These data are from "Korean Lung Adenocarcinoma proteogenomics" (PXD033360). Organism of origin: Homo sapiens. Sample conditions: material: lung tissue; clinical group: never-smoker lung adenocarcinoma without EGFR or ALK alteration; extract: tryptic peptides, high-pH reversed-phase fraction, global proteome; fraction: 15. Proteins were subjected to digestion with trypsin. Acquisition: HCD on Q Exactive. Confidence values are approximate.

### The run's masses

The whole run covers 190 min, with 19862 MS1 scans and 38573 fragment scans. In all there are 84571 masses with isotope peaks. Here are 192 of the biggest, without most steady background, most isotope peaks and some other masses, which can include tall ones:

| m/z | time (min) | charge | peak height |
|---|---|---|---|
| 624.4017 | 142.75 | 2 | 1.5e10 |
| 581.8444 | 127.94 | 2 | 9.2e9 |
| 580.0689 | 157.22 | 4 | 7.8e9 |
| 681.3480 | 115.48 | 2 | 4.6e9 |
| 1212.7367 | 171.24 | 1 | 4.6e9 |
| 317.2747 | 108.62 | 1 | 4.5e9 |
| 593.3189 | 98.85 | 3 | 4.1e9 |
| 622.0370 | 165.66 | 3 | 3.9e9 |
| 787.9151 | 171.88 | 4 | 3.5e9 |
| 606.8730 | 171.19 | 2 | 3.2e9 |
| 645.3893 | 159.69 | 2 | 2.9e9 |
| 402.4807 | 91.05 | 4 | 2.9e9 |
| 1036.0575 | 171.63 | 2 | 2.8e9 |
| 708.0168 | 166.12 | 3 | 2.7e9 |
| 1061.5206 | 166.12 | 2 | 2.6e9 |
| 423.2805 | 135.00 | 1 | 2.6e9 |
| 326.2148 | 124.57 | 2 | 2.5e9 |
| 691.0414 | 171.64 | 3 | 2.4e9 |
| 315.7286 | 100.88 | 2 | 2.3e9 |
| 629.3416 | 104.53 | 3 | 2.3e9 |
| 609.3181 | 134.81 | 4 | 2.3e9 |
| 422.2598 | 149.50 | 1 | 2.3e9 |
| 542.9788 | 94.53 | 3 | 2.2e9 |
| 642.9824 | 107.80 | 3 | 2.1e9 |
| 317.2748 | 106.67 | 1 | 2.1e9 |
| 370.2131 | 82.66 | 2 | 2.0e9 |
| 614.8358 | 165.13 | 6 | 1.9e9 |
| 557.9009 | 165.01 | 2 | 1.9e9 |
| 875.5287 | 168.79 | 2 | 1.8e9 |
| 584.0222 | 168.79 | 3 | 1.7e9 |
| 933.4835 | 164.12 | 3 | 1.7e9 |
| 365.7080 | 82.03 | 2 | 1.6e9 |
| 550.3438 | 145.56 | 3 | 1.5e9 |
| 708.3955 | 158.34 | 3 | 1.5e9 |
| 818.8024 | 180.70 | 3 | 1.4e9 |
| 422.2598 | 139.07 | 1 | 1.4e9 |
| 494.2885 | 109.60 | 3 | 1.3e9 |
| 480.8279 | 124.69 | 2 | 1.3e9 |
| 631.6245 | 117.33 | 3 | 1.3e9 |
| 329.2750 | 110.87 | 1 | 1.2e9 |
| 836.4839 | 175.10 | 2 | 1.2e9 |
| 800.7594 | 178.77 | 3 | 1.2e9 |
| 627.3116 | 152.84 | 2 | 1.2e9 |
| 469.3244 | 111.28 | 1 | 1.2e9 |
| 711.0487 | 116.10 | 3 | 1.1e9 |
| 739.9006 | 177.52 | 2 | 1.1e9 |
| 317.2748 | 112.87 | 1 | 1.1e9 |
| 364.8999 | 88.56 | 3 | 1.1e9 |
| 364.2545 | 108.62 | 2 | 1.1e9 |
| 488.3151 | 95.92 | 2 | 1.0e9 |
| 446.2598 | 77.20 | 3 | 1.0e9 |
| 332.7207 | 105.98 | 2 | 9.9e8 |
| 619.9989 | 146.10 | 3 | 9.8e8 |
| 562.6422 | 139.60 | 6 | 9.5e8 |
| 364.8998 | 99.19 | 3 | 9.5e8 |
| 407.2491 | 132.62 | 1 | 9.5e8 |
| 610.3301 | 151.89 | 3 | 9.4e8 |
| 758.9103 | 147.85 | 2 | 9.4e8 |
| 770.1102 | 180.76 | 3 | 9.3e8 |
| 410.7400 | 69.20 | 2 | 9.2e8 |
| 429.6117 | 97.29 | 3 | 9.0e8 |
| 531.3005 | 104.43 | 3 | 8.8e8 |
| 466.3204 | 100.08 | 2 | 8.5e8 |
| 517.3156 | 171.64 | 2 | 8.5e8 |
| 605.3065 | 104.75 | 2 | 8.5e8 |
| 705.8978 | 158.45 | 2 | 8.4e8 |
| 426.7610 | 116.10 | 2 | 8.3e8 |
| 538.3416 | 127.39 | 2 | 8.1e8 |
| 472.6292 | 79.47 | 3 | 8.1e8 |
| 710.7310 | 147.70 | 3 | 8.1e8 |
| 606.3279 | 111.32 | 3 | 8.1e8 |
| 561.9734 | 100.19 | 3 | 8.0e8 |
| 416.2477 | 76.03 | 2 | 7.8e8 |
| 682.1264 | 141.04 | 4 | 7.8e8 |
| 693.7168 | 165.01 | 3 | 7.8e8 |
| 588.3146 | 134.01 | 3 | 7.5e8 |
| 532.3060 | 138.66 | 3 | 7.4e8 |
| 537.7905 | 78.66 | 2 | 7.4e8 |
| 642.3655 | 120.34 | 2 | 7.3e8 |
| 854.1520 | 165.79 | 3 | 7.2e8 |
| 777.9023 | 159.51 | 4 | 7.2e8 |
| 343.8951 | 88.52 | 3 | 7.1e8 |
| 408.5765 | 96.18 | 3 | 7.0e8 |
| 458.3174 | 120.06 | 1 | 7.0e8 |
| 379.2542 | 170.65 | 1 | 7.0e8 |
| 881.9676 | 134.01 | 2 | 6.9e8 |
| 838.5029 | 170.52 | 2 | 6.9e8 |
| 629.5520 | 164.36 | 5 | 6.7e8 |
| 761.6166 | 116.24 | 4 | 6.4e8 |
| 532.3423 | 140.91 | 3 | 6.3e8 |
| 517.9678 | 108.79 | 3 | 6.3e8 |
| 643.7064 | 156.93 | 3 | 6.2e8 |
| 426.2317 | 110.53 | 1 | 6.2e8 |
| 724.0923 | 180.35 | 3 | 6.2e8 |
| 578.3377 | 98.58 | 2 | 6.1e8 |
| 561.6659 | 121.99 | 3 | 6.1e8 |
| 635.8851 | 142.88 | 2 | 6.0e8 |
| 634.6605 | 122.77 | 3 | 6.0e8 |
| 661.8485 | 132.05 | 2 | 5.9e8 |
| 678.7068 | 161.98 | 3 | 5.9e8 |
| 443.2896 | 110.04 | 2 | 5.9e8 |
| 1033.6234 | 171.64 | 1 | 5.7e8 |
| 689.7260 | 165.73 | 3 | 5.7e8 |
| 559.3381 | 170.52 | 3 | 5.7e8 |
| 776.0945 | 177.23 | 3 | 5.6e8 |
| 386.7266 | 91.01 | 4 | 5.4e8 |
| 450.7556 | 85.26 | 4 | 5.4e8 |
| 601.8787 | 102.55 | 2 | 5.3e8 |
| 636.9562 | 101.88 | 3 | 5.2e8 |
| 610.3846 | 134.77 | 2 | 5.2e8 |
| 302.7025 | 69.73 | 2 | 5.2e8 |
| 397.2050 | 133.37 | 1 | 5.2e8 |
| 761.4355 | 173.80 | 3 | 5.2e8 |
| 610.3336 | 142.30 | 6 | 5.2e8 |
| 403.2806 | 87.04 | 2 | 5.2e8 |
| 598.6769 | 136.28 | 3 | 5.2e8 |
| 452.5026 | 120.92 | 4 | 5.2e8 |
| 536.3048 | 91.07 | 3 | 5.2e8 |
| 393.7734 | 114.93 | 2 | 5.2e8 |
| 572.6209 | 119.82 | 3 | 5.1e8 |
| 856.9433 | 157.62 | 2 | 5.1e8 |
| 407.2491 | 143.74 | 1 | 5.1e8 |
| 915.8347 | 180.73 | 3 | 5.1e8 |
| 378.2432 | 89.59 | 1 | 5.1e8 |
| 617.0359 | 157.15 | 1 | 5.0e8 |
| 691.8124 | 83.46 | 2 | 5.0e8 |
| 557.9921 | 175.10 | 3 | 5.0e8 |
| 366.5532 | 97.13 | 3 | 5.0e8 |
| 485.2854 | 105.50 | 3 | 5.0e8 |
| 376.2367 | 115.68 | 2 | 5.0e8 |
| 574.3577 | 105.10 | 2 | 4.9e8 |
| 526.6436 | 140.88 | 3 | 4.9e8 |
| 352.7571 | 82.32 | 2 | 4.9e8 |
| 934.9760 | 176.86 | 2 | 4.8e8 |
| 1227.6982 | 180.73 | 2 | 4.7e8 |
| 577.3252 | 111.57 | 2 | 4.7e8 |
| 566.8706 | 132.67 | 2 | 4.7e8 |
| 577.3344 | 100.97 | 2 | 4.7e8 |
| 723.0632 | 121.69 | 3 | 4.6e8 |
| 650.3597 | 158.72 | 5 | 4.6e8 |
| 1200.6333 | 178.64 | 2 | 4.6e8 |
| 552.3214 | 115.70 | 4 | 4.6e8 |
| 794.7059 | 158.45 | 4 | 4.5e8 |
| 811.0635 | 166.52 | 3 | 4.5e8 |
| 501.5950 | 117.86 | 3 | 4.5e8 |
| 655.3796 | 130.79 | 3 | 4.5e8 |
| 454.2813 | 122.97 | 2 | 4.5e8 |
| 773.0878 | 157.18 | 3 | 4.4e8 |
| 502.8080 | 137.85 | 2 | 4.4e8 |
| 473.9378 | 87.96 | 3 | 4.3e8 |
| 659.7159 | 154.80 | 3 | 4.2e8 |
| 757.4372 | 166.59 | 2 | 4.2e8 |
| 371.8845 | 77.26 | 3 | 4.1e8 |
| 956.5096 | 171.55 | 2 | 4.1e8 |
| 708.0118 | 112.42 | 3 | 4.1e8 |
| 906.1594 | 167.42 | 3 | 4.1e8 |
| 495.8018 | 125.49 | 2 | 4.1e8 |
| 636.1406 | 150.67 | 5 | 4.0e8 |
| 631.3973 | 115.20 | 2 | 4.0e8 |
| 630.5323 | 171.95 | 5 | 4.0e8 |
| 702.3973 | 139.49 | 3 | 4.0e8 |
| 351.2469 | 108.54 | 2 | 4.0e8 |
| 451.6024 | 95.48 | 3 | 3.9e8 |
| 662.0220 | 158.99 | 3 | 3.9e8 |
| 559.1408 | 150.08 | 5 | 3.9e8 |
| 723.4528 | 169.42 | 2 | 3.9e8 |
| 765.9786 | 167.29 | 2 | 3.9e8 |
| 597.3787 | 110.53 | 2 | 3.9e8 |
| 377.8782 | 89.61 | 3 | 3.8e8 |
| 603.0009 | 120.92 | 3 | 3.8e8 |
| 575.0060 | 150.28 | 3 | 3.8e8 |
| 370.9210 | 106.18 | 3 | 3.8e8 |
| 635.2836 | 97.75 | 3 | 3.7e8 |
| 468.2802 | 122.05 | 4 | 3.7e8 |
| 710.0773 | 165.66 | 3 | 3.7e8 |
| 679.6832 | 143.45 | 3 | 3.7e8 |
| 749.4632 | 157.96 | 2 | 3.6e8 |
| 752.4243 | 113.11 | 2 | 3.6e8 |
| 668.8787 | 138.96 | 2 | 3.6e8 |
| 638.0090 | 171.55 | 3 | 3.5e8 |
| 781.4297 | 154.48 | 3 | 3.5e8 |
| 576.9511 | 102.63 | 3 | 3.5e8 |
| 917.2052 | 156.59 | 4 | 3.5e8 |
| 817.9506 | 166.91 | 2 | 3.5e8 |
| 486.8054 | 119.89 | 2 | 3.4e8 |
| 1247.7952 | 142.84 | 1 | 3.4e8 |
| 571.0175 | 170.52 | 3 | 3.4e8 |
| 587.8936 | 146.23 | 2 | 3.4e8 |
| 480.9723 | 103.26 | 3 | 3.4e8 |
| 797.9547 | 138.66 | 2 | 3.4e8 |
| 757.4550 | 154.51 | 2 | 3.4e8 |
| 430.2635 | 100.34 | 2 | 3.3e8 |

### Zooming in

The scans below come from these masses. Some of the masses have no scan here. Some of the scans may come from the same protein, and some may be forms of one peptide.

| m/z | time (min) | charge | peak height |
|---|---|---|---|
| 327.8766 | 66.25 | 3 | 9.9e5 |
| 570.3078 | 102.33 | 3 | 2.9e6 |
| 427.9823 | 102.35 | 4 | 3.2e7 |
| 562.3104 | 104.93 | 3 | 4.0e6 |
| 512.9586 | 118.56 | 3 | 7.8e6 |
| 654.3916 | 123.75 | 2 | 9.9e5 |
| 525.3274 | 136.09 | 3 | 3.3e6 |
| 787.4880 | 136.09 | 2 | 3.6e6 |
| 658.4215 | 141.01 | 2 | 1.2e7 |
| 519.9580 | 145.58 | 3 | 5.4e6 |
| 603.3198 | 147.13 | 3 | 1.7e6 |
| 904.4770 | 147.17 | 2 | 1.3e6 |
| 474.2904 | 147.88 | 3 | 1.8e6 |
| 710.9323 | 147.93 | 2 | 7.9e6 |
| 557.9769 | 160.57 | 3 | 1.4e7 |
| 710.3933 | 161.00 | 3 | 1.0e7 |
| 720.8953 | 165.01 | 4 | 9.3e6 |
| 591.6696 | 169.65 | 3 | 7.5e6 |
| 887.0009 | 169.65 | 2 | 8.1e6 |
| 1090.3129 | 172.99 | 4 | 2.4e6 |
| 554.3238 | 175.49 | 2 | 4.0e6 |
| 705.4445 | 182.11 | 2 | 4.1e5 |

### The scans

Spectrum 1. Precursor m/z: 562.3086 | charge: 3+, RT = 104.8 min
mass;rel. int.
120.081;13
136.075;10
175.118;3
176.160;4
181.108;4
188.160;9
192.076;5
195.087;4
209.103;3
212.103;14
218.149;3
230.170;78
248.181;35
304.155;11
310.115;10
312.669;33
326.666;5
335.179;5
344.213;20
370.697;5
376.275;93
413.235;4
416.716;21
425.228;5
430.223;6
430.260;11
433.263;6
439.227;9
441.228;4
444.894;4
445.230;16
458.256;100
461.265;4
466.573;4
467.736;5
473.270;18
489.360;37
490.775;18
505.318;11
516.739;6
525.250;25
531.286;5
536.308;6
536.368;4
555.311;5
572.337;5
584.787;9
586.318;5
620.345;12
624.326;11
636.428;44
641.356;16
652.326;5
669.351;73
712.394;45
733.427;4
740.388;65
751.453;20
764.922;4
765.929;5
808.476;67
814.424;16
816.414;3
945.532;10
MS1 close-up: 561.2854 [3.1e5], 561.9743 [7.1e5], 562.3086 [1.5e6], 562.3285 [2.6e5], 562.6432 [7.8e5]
Labelled peaks: y1 +K[TMT6plex] at 376.275, y2 +L at 489.360, y3 +F at 636.428, y4 +D at 751.453, y5 +G at 808.476, y6 +H at 945.532, y6++ at 473.270, b1 +[TMT6plex]-N at 344.213, b2 +N at 458.256, b3 +P at 555.311, b4 +N at 669.351, b5 +A at 740.388, b6++ +H at 439.227, b7++ +G at 467.736, b8++ +D at 525.250, b2-NH3 at 441.228, b4-NH3 at 652.326, b6-H2O++ at 430.223, b8-NH3++ at 516.739, a2 at 430.260, a4 at 641.356, a5 at 712.394, AH-CO internal at 181.108, HG internal at 195.087, AH internal at 209.103, NP internal at 212.103, HGD internal at 310.115, imm(F) at 120.081, cleaved tag at 230.170
Proposed peptide: [TMT6plex]-NNPNAHGDFLK[TMT6plex]
ID confidence: 0.99

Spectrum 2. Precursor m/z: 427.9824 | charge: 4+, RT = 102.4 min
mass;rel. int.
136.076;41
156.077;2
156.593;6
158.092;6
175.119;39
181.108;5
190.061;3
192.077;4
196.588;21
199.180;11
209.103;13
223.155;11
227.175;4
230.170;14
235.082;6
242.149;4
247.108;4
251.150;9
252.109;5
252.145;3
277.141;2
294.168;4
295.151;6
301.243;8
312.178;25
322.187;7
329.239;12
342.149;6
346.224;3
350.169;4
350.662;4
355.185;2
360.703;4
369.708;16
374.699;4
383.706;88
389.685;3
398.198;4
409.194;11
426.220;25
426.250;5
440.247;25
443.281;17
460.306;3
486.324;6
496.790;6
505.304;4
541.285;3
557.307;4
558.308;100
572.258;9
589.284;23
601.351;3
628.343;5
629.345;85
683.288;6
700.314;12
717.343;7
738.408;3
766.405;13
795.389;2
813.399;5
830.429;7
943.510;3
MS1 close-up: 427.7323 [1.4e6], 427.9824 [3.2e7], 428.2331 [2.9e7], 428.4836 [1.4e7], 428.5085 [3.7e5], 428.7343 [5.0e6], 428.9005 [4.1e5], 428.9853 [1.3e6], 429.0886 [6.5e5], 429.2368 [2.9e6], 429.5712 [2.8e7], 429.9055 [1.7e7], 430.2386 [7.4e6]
Labelled peaks: y1 +R at 175.119, y2 +H at 312.178, y2++ at 156.593, y3 +N at 426.220, y4 +Y at 589.284, y5 +Q at 717.343, y6 +L at 830.429, y7 +L at 943.510, b1 +[TMT6plex]-V at 329.239, b2 +N at 443.281, b3 +D at 558.308, b4 +A at 629.345, b5 +H at 766.405, b5++ at 383.706, b6++ +L at 440.247, b7++ +L at 496.790, y1-NH3 at 158.092, y2-H2O at 294.168, y3-NH3 at 409.194, y4-NH3 at 572.258, y5-NH3 at 700.314, y5-NH3++ at 350.662, y6-NH3 at 813.399, b3-NH3 at 541.285, b5-H2O++ at 374.699, a1 at 301.243, a4 at 601.351, a5 at 738.408, AH-CO internal at 181.108, LL-CO internal at 199.180, AH internal at 209.103, HL-CO internal at 223.155, LL internal at 227.175, LQ internal at 242.149, HL internal at 251.150, NH internal at 252.109, AHL internal at 322.187, imm(Y) at 136.076, cleaved tag at 230.170
Proposed peptide: [TMT6plex]-VNDAHLLQYNHR
ID confidence: 0.99

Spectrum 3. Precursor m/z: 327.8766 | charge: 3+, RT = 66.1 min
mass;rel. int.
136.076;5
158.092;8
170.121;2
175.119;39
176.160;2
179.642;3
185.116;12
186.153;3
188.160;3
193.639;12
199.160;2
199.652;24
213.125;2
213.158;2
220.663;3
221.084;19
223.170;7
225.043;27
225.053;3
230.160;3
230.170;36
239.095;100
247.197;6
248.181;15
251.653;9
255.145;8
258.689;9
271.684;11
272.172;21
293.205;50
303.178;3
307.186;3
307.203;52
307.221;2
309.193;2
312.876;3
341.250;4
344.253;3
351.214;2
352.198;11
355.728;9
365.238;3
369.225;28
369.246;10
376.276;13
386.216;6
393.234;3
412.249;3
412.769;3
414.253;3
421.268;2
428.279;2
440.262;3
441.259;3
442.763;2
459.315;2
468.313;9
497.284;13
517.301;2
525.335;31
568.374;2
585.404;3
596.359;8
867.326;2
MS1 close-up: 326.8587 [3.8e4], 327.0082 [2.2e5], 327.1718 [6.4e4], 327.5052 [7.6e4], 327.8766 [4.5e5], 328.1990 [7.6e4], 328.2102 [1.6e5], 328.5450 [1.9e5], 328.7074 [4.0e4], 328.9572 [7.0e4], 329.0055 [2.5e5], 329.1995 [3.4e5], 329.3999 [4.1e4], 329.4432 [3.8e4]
Labelled peaks: y1 +R at 175.119, y2 +P at 272.172, y3 +P at 369.225, y3++ at 185.116, y4 +A at 440.262, y5 +G at 497.284, b1++ +[TMT6plex]-R at 193.639, b3++ +VG at 271.684, b4++ +A at 307.203, b5++ +P at 355.728, y1-NH3 at 158.092, y2-NH3 at 255.145, y3-H2O at 351.214, y3-NH3 at 352.198, b2-NH3 at 468.313, b3-NH3 at 525.335, cleaved tag at 230.170
Proposed peptide: [TMT6plex]-RVGAPPR
ID confidence: 0.99

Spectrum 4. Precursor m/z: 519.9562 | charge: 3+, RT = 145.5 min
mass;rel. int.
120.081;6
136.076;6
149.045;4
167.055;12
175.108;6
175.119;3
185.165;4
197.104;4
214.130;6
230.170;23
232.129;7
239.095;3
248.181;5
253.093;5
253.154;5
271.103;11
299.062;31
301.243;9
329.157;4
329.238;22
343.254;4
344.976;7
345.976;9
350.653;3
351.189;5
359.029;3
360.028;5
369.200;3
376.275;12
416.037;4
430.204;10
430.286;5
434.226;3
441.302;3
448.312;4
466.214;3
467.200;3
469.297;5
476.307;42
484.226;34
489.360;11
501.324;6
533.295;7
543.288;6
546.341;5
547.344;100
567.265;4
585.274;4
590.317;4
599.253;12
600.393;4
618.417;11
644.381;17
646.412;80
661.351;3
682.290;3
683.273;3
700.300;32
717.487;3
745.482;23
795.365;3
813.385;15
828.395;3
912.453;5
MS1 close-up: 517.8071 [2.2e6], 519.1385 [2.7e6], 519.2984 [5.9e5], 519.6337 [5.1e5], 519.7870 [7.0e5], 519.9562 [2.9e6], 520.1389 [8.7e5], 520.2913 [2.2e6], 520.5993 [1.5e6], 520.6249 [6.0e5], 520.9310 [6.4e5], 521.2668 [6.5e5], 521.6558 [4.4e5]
Labelled peaks: y2 +HD at 271.103, y4 +GR at 484.226, y5 +D at 599.253, y6 +T at 700.300, y6++ at 350.653, y7 +I at 813.385, y8 +V at 912.453, b1 +[TMT6plex]-V at 329.238, b2 +F at 476.307, b3 +A at 547.344, b4 +V at 646.412, b5 +V at 745.482, b10++ at 644.381, y2-H2O at 253.093, y4-H2O at 466.214, y4-NH3 at 467.200, y6-H2O at 682.290, y6-NH3 at 683.273, a1 at 301.243, a2 at 448.312, a4 at 618.417, a5 at 717.487, GR internal at 214.130, DGR internal at 329.157, GRH internal at 351.189, TDGR internal at 430.204, imm(F) at 120.081, cleaved tag at 230.170
Proposed peptide: [TMT6plex]-VFAVVITDGRHD
ID confidence: 0.99

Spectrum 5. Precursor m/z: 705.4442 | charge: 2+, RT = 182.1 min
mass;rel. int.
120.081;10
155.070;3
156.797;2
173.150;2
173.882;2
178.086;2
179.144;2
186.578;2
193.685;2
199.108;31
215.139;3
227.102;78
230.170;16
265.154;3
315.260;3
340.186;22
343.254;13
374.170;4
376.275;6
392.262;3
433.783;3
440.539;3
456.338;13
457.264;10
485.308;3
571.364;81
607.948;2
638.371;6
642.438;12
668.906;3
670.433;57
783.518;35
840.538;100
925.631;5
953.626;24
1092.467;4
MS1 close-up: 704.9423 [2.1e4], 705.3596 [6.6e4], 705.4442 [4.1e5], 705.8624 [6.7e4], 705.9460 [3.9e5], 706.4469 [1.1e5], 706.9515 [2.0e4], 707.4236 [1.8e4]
Labelled peaks: y4 at 457.264, b1 +[TMT6plex]-L at 343.254, b2 +L at 456.338, b3 +D at 571.364, b4 +V at 670.433, b5 +I at 783.518, b6 +G at 840.538, b7 +L at 953.626, a1 at 315.260, a4 at 642.438, a7 at 925.631, PE-CO internal at 199.108, PE internal at 227.102, LPE internal at 340.186, cleaved tag at 230.170
Proposed peptide: [TMT6plex]-LLDVIGLPELV
ID confidence: 0.99

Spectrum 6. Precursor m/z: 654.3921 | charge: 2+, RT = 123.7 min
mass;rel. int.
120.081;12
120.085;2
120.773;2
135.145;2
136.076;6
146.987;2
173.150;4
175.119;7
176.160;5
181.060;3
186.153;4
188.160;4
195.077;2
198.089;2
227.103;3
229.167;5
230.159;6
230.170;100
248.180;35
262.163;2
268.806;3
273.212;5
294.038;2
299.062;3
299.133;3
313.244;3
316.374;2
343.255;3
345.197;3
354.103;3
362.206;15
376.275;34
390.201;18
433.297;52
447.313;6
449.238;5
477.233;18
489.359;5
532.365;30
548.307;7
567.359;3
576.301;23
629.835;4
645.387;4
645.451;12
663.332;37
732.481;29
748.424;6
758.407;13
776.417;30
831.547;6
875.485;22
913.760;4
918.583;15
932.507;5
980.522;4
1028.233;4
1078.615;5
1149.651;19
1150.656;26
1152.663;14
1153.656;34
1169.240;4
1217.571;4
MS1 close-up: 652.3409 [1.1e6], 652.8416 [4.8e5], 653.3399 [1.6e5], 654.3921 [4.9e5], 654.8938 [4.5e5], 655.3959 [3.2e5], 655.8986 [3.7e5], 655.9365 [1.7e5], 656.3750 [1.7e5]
Labelled peaks: y1 +K[TMT6plex] at 376.275, y2 +G at 433.297, y3 +V at 532.365, y4 +L at 645.451, y5 +S at 732.481, y6 +V at 831.547, y7 +S at 918.583, b1 +[TMT6plex]-C[Carbamidomethyl] at 390.201, b2 +S at 477.233, b3 +V at 576.301, b4 +S at 663.332, b5 +L at 776.417, b6 +V at 875.485, b7 +G at 932.507, b5-H2O at 758.407, a1 at 362.206, a2 at 449.238, a3 at 548.307, a5 at 748.424, precursor-H2O++ at 645.387, cleaved tag at 230.170
Proposed peptide: [TMT6plex]-C[Carbamidomethyl]SVSLVGK[TMT6plex]
ID confidence: 0.99

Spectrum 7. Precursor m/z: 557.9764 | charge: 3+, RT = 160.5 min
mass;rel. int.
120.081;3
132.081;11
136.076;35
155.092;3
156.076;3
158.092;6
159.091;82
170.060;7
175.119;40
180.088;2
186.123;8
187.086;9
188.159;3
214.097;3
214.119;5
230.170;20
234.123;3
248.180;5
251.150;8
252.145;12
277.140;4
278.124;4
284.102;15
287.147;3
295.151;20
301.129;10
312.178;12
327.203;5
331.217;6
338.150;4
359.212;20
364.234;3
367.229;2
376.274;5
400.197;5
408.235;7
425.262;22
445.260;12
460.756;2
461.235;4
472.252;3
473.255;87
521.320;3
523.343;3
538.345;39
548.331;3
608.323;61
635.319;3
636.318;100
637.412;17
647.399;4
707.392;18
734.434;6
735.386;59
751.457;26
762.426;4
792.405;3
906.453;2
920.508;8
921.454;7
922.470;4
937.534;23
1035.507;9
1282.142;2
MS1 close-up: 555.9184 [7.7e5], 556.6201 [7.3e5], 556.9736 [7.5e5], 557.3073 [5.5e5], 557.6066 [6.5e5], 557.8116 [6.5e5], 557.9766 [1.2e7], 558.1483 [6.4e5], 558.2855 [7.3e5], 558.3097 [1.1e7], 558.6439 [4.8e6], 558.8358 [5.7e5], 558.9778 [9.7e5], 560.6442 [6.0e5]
Labelled peaks: y1 +R at 175.119, y2 +H at 312.178, y3 +L at 425.262, y4 +L at 538.345, y5 +V at 637.412, y6 +N at 751.457, y7 +W at 937.534, b1 +[TMT6plex]-E at 359.212, b2 +N at 473.255, b3 +Y at 636.318, b4 +V at 735.386, b6 +WN at 1035.507, y1-NH3 at 158.092, y2-NH3 at 295.151, y3-NH3 at 408.235, y4-NH3 at 521.320, y6-NH3 at 734.434, y7-NH3 at 920.508, y7-NH3++ at 460.756, a1 at 331.217, a2 at 445.260, a3 at 608.323, a4 at 707.392, NV-CO internal at 186.123, NV internal at 214.119, LH internal at 251.150, WN internal at 301.129, NVL internal at 327.203, LLH internal at 364.234, VWN internal at 400.197, imm(Y) at 136.076, imm(W) at 159.091, cleaved tag at 230.170
Proposed peptide: [TMT6plex]-ENYVWNVLLHR
ID confidence: 0.99

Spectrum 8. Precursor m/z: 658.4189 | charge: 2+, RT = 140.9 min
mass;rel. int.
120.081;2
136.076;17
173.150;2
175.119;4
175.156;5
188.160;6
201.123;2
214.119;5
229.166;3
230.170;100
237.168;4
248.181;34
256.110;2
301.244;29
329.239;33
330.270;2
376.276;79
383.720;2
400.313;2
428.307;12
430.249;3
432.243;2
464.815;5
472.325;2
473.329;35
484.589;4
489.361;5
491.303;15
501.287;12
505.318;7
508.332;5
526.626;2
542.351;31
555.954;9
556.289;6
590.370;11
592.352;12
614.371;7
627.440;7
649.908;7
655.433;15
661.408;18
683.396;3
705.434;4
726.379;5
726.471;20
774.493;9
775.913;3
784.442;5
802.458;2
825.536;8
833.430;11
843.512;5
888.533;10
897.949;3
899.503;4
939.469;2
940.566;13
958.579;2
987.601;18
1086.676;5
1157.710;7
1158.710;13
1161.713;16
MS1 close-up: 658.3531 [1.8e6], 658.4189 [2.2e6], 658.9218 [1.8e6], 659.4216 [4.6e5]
Labelled peaks: y1 +K[TMT6plex] at 376.276, y2 +D at 491.303, y3 +V at 590.370, y4 +A at 661.408, y5 +L at 774.493, y6 +N at 888.533, y7 +V at 987.601, b1 +[TMT6plex]-V at 329.239, b2 +V at 428.307, b3 +N at 542.351, b4 +L at 655.433, b5 +A at 726.471, b6 +V at 825.536, b7 +D at 940.566, a1 at 301.244, a2 at 400.313, a4 at 627.440, precursor-NH3++ at 649.908, VN internal at 214.119, cleaved tag at 230.170
Proposed peptide: [TMT6plex]-VVNLAVDK[TMT6plex]
ID confidence: 0.99

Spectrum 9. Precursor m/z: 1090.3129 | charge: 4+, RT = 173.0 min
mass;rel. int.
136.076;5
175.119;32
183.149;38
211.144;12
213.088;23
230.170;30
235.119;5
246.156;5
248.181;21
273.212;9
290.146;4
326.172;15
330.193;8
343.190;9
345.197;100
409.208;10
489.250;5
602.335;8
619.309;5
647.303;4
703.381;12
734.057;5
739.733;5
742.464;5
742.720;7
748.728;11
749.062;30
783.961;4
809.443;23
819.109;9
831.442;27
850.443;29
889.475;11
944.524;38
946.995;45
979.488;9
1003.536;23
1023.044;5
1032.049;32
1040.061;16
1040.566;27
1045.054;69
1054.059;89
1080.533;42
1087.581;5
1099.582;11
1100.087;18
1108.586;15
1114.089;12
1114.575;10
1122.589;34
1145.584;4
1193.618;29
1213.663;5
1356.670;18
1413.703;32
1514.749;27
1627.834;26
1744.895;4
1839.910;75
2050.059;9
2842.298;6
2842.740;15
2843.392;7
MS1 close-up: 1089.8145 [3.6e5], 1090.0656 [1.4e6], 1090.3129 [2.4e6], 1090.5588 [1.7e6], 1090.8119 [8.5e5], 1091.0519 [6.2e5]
Labelled peaks: y1 +R at 175.119, y2 +D at 290.146, y7 at 850.443, y8 +E at 979.488, y9 +T at 1080.533, y10 +I at 1193.618, y11 +Y at 1356.670, y12 +G at 1413.703, y13 +T at 1514.749, y14 +L at 1627.834, y16 +PD at 1839.910, y18 +PI at 2050.059, b1 +[TMT6plex]-N[Deamidated] at 345.197, b3 +GS at 489.250, b4 +I at 602.335, b5 +T at 703.381, b6 +Q at 831.442, b7 +I at 944.524, b19-H2O++ at 1145.584, IP-CO internal at 183.149, IP internal at 211.144, PD internal at 213.088, HP internal at 235.119, IPD internal at 326.172, PDLTGY internal at 647.303, imm(Y) at 136.076, cleaved tag at 230.170
Proposed peptide: [TMT6plex]-N[Deamidated]GSITQIPILTM[Oxidation]PNDDITHPIPDLTGYITEGQIYVDR selected as M+1
ID confidence: 0.90

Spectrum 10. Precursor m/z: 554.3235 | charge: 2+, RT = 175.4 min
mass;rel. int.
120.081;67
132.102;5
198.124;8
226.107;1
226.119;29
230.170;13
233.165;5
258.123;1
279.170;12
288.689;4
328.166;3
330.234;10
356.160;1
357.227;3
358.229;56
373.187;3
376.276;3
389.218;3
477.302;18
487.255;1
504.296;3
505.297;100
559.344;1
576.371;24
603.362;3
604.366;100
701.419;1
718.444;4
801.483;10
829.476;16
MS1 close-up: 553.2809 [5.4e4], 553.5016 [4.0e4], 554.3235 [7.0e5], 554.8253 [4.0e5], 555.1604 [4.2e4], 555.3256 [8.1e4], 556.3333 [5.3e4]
Labelled peaks: y1 +I at 132.102, y2 +F at 279.170, b1 +[TMT6plex]-Q at 358.229, b2 +F at 505.297, b3 +V at 604.366, b4 +P at 701.419, b5 +Q at 829.476, y3-H2O at 389.218, y4-NH3 at 487.255, a1 at 330.234, a2 at 477.302, a3 at 576.371, a5 at 801.483, PQ-CO internal at 198.124, PQ internal at 226.119, PQF internal at 373.187, imm(F) at 120.081, cleaved tag at 230.170
Proposed peptide: [TMT6plex]-QFVPQFI
ID confidence: 0.99

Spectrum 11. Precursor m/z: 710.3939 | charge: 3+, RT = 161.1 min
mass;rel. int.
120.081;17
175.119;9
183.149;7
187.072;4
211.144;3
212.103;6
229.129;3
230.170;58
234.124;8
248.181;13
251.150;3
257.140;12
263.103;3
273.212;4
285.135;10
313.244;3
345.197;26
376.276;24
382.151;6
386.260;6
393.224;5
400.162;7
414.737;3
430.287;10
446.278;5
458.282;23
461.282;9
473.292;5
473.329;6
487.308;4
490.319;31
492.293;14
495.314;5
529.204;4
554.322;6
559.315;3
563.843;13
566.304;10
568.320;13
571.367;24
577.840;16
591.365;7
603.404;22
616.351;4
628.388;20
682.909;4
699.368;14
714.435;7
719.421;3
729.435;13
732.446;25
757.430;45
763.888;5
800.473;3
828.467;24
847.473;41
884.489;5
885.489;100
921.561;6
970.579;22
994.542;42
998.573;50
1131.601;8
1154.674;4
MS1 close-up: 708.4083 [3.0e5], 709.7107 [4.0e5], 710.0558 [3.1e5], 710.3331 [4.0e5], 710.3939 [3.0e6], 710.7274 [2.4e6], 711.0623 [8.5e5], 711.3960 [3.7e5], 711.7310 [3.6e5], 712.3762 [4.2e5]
Labelled peaks: y1 +K[TMT6plex] at 376.276, y2 +N at 490.319, y3 +L at 603.404, y4 +E at 732.446, y5 +D at 847.473, y6 +F at 994.542, y7 +H at 1131.601, y7++ at 566.304, b1 +[TMT6plex]-D at 345.197, b2 +I at 458.282, b3 +L at 571.367, b4 +G at 628.388, b5 +E at 757.430, b6 +A at 828.467, b7 +G at 885.489, b8 +L at 998.573, b9++ +H at 568.320, b11++ +FD at 699.368, b12++ +E at 763.888, y2-NH3 at 473.292, y4-H2O at 714.435, b9-H2O++ at 559.315, a2 at 430.287, a5 at 729.435, a6 at 800.473, a8 at 970.579, GE internal at 187.072, LH internal at 251.150, HF-CO internal at 257.140, FD internal at 263.103, HF internal at 285.135, HFD internal at 400.162, HFDE internal at 529.204, imm(F) at 120.081, cleaved tag at 230.170
Proposed peptide: [TMT6plex]-DILGEAGLHFDELNK[TMT6plex]
ID confidence: 0.99

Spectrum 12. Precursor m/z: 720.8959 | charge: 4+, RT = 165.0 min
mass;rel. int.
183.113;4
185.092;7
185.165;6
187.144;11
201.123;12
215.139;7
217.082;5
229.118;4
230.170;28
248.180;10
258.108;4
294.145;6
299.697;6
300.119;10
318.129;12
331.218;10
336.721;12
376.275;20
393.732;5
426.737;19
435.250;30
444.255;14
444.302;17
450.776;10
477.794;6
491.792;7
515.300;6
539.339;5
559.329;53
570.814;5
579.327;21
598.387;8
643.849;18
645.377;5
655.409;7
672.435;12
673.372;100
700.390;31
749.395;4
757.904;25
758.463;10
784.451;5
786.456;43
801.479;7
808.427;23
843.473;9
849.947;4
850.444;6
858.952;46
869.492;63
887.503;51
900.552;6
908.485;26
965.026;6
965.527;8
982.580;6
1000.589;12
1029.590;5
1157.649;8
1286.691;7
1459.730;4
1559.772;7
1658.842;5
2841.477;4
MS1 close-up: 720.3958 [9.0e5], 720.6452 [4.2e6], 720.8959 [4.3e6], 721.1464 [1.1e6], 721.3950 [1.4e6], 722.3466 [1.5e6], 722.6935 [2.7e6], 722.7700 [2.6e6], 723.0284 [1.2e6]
Labelled peaks: y1 +K[TMT6plex] at 376.275, y20+++ at 850.444, b1 +[TMT6plex]-T at 331.218, b2 +L at 444.302, b3 +D at 559.329, b4 +N at 673.372, b5 +L at 786.456, b6 +T at 887.503, b7 +I at 1000.589, y4-CH4SO at 672.435, y5-CH4SO at 801.479, y6-CH4SO at 900.552, y7-CH4SO at 1029.590, y8-CH4SO at 1157.649, y9-CH4SO at 1286.691, b6-H2O at 869.492, b7-H2O at 982.580, a4 at 645.377, a5 at 758.463, VT-H2O internal at 183.113, LT-CO internal at 187.144, VT internal at 201.123, LT internal at 215.139, TD internal at 217.082, LD internal at 229.118, EQ internal at 258.108, TTD-H2O internal at 300.119, TTD internal at 318.129, cleaved tag at 230.170
Proposed peptide: [TMT6plex]-TLDNLTIVTTDLEQEVEGM[Oxidation]RK[TMT6plex] selected as M+1
ID confidence: 0.90

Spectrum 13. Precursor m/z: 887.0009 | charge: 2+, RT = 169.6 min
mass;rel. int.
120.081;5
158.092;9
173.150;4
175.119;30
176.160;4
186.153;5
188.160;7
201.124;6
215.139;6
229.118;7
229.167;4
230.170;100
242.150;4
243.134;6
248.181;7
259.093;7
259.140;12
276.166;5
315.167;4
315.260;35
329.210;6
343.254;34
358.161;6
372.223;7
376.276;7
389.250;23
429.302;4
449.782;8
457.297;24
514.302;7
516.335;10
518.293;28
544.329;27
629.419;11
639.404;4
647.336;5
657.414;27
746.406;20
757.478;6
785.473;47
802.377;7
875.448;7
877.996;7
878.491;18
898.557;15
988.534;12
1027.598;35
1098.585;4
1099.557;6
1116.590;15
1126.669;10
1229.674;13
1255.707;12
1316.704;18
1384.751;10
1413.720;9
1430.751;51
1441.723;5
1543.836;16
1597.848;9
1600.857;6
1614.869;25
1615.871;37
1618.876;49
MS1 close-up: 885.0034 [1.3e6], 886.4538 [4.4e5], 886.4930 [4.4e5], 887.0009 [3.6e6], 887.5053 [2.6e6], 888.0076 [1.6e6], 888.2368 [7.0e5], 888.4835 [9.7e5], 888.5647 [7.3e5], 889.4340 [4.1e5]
Labelled peaks: y1 +R at 175.119, y2 +T at 276.166, y3 +L at 389.250, y4 +E at 518.293, y5 +E at 647.336, y6 +V at 746.406, y7 +E at 875.448, y8 +L at 988.534, y9 +Q at 1116.590, y10 +L at 1229.674, y11 +S at 1316.704, y12 +N at 1430.751, b1 +[TMT6plex]-I at 343.254, b2 +N at 457.297, b3 +S at 544.329, b4 +L at 657.414, b5 +Q at 785.473, b6 +L at 898.557, b7 +E at 1027.598, b8 +V at 1126.669, b9 +E at 1255.707, b10 +E at 1384.751, y1-NH3 at 158.092, y2-NH3 at 259.140, y3-NH3 at 372.223, y9-H2O at 1098.585, y9-NH3 at 1099.557, y12-NH3 at 1413.720, b4-H2O at 639.404, a1 at 315.260, a2 at 429.302, a3 at 516.335, a4 at 629.419, a5 at 757.478, precursor-H2O++ at 877.996, precursor-NH3++ at 878.491, SL internal at 201.124, LT internal at 215.139, EV internal at 229.118, LQ internal at 242.150, LE internal at 243.134, EE internal at 259.093, NSL internal at 315.167, EVE internal at 358.161, cleaved tag at 230.170
Proposed peptide: [TMT6plex]-INSLQLEVEELTR
ID confidence: 0.99

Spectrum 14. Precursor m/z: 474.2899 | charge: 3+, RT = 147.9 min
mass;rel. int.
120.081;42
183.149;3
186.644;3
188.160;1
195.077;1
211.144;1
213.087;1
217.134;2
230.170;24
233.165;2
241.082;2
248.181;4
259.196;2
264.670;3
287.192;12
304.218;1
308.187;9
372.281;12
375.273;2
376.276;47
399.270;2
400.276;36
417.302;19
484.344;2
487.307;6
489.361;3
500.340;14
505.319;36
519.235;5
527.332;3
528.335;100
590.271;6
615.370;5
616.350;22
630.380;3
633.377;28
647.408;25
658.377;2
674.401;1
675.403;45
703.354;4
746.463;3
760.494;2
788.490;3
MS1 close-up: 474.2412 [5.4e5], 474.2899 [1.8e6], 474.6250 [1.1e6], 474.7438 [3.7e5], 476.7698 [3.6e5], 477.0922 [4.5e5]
Labelled peaks: y1 +K[TMT6plex] at 376.276, y2 +E at 505.319, y3 +Q at 633.377, y4 +L at 746.463, b1 +[TMT6plex]-G at 287.192, b2 +I at 400.276, b3 +Q at 528.335, b4 +F at 675.403, b5 +L at 788.490, y2-H2O at 487.307, y3-H2O at 615.370, y3-NH3 at 616.350, y3-H2O++ at 308.187, b4-NH3 at 658.377, a1 at 259.196, a2 at 372.281, a3 at 500.340, a4 at 647.408, a5 at 760.494, imm(F) at 120.081, cleaved tag at 230.170
Proposed peptide: [TMT6plex]-GIQFLQEK[TMT6plex]
ID confidence: 0.99

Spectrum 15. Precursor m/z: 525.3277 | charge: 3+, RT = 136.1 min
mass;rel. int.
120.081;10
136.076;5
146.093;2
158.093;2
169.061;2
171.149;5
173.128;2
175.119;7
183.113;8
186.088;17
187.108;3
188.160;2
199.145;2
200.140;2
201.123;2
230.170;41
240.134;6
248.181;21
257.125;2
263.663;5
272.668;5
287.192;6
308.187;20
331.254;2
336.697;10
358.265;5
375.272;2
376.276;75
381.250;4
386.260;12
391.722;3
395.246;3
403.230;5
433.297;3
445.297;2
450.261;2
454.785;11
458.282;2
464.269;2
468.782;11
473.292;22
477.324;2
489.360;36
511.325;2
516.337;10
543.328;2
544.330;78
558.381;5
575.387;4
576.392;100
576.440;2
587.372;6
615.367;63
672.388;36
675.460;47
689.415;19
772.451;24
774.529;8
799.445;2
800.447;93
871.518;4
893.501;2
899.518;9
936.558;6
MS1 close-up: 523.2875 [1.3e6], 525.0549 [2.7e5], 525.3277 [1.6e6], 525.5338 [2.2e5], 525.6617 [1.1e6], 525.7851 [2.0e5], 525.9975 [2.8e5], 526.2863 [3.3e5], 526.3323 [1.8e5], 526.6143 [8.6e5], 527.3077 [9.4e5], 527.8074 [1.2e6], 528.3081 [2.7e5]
Labelled peaks: y1 +K[TMT6plex] at 376.276, y2 +L at 489.360, y3 +S at 576.392, y4 +V at 675.460, y5 +V at 774.529, b1 +[TMT6plex]-G at 287.192, b2 +V at 386.260, b3 +S at 473.292, b4 +A at 544.330, b5 +A at 615.367, b6 +G at 672.388, b7 +Q at 800.447, b8 +V at 899.518, y3-H2O at 558.381, a2 at 358.265, a3 at 445.297, a4 at 516.337, a5 at 587.372, a7 at 772.451, a8 at 871.518, GQ-CO internal at 158.093, VV-CO internal at 171.149, SL-CO internal at 173.128, SL-H2O internal at 183.113, GQ internal at 186.088, VS internal at 187.108, VV internal at 199.145, SL internal at 201.123, AGQ internal at 257.125, cleaved tag at 230.170
Proposed peptide: [TMT6plex]-GVSAAGQVVSLK[TMT6plex]
ID confidence: 0.99

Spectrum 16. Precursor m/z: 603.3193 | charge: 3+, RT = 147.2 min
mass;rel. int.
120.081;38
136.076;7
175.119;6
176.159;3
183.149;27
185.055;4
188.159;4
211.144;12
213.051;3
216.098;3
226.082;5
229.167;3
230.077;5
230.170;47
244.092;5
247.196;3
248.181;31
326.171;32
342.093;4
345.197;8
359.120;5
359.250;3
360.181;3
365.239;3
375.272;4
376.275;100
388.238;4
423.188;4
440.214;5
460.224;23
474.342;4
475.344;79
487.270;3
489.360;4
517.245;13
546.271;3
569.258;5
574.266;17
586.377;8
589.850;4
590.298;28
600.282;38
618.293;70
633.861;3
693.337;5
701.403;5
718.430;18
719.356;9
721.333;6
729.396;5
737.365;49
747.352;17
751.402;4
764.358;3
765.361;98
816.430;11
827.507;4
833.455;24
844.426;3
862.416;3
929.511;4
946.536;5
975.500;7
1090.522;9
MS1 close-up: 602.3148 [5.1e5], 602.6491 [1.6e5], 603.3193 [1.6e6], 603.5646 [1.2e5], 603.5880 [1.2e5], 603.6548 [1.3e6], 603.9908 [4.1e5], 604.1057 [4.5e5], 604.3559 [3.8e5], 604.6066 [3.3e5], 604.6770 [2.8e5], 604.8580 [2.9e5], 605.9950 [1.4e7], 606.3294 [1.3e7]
Labelled peaks: y1 +K[TMT6plex] at 376.275, y2 +V at 475.344, y4 +NE at 718.430, y5 +D at 833.455, y6 +L at 946.536, b1 +[TMT6plex]-D at 345.197, b2 +D at 460.224, b3 +G at 517.245, b4 +T at 618.293, b5 +F at 765.361, b6 +P at 862.416, b7 +L at 975.500, b8 +D at 1090.522, y1-NH3 at 359.250, y3-H2O at 586.377, y4-NH3 at 701.403, y5-NH3 at 816.430, y6-NH3 at 929.511, b4-H2O at 600.282, b5-H2O at 747.352, a4 at 590.298, a5 at 737.365, PL-CO internal at 183.149, PL internal at 211.144, NE-CO internal at 216.098, NE-H2O internal at 226.082, DN internal at 230.077, NE internal at 244.092, PLD internal at 326.171, DNE internal at 359.120, PLDN internal at 440.214, PLDNE internal at 569.258, imm(F) at 120.081, cleaved tag at 230.170
Proposed peptide: [TMT6plex]-DDGTFPLDNEVK[TMT6plex]
ID confidence: 0.99

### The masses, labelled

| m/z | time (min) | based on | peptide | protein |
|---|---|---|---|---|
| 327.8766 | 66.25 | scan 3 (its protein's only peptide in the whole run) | [TMT6plex]-RVGAPPR | CDC42EP1 (rests on one peptide) |
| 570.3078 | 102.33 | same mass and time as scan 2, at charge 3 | [TMT6plex]-VNDAHLLQYNHR | LGALS3 |
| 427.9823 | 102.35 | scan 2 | [TMT6plex]-VNDAHLLQYNHR | LGALS3 |
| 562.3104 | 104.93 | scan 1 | [TMT6plex]-NNPNAHGDFLK[TMT6plex] | DNAJC10 |
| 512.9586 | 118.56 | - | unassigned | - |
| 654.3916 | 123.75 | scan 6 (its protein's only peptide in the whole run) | [TMT6plex]-C[Carbamidomethyl]SVSLVGK[TMT6plex] | FHL5 (rests on one peptide) |
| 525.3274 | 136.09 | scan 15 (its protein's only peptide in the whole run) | [TMT6plex]-GVSAAGQVVSLK[TMT6plex] | PUS1 (rests on one peptide) |
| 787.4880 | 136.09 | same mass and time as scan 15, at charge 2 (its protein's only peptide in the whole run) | [TMT6plex]-GVSAAGQVVSLK[TMT6plex] | PUS1 (rests on one peptide) |
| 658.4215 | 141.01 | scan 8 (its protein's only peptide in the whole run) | [TMT6plex]-VVNLAVDK[TMT6plex] | WDR3 (rests on one peptide) |
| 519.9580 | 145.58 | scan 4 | [TMT6plex]-VFAVVITDGRHD | COL6A2 |
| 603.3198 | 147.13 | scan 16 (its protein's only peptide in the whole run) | [TMT6plex]-DDGTFPLDNEVK[TMT6plex] | DEPTOR (rests on one peptide) |
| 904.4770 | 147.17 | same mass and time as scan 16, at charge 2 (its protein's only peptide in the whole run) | [TMT6plex]-DDGTFPLDNEVK[TMT6plex] | DEPTOR (rests on one peptide) |
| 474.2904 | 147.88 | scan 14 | [TMT6plex]-GIQFLQEK[TMT6plex] | GBF1 |
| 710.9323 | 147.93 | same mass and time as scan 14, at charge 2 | [TMT6plex]-GIQFLQEK[TMT6plex] | GBF1 |
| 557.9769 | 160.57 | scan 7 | [TMT6plex]-ENYVWNVLLHR | GBF1 |
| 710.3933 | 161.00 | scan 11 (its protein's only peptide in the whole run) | [TMT6plex]-DILGEAGLHFDELNK[TMT6plex] | IFT20 (rests on one peptide) |
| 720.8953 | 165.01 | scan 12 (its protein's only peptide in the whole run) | [TMT6plex]-TLDNLTIVTTDLEQEVEGM[Oxidation]RK[TMT6plex] selected as M+1 | KRT23 (or a close relative), a contaminant (rests on one peptide) |
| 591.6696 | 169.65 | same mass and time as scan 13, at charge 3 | [TMT6plex]-INSLQLEVEELTR | RUFY3 (or a close relative) |
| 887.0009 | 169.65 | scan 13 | [TMT6plex]-INSLQLEVEELTR | RUFY3 (or a close relative) |
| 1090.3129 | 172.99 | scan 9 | [TMT6plex]-N[Deamidated]GSITQIPILTM[Oxidation]PNDDITHPIPDLTGYITEGQIYVDR selected as M+1 | ATP6V1B2 |
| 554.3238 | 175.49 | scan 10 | [TMT6plex]-QFVPQFI | COL6A2 |
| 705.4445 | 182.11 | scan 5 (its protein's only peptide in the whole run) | [TMT6plex]-LLDVIGLPELV | NUP160 (rests on one peptide) |

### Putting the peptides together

- Scans 4 and 10: 2 peptides of Collagen alpha-2(VI) chain (COL6A2, P12110). These scans cover residues 72-78 and 725-736 of its 1019 residues.
- Scans 7 and 14: 2 peptides of Golgi-specific brefeldin A-resistance guanine nucleotide exchange factor 1 (GBF1, Q92538). These scans cover residues 718-725 and 897-907 of its 1860 residues.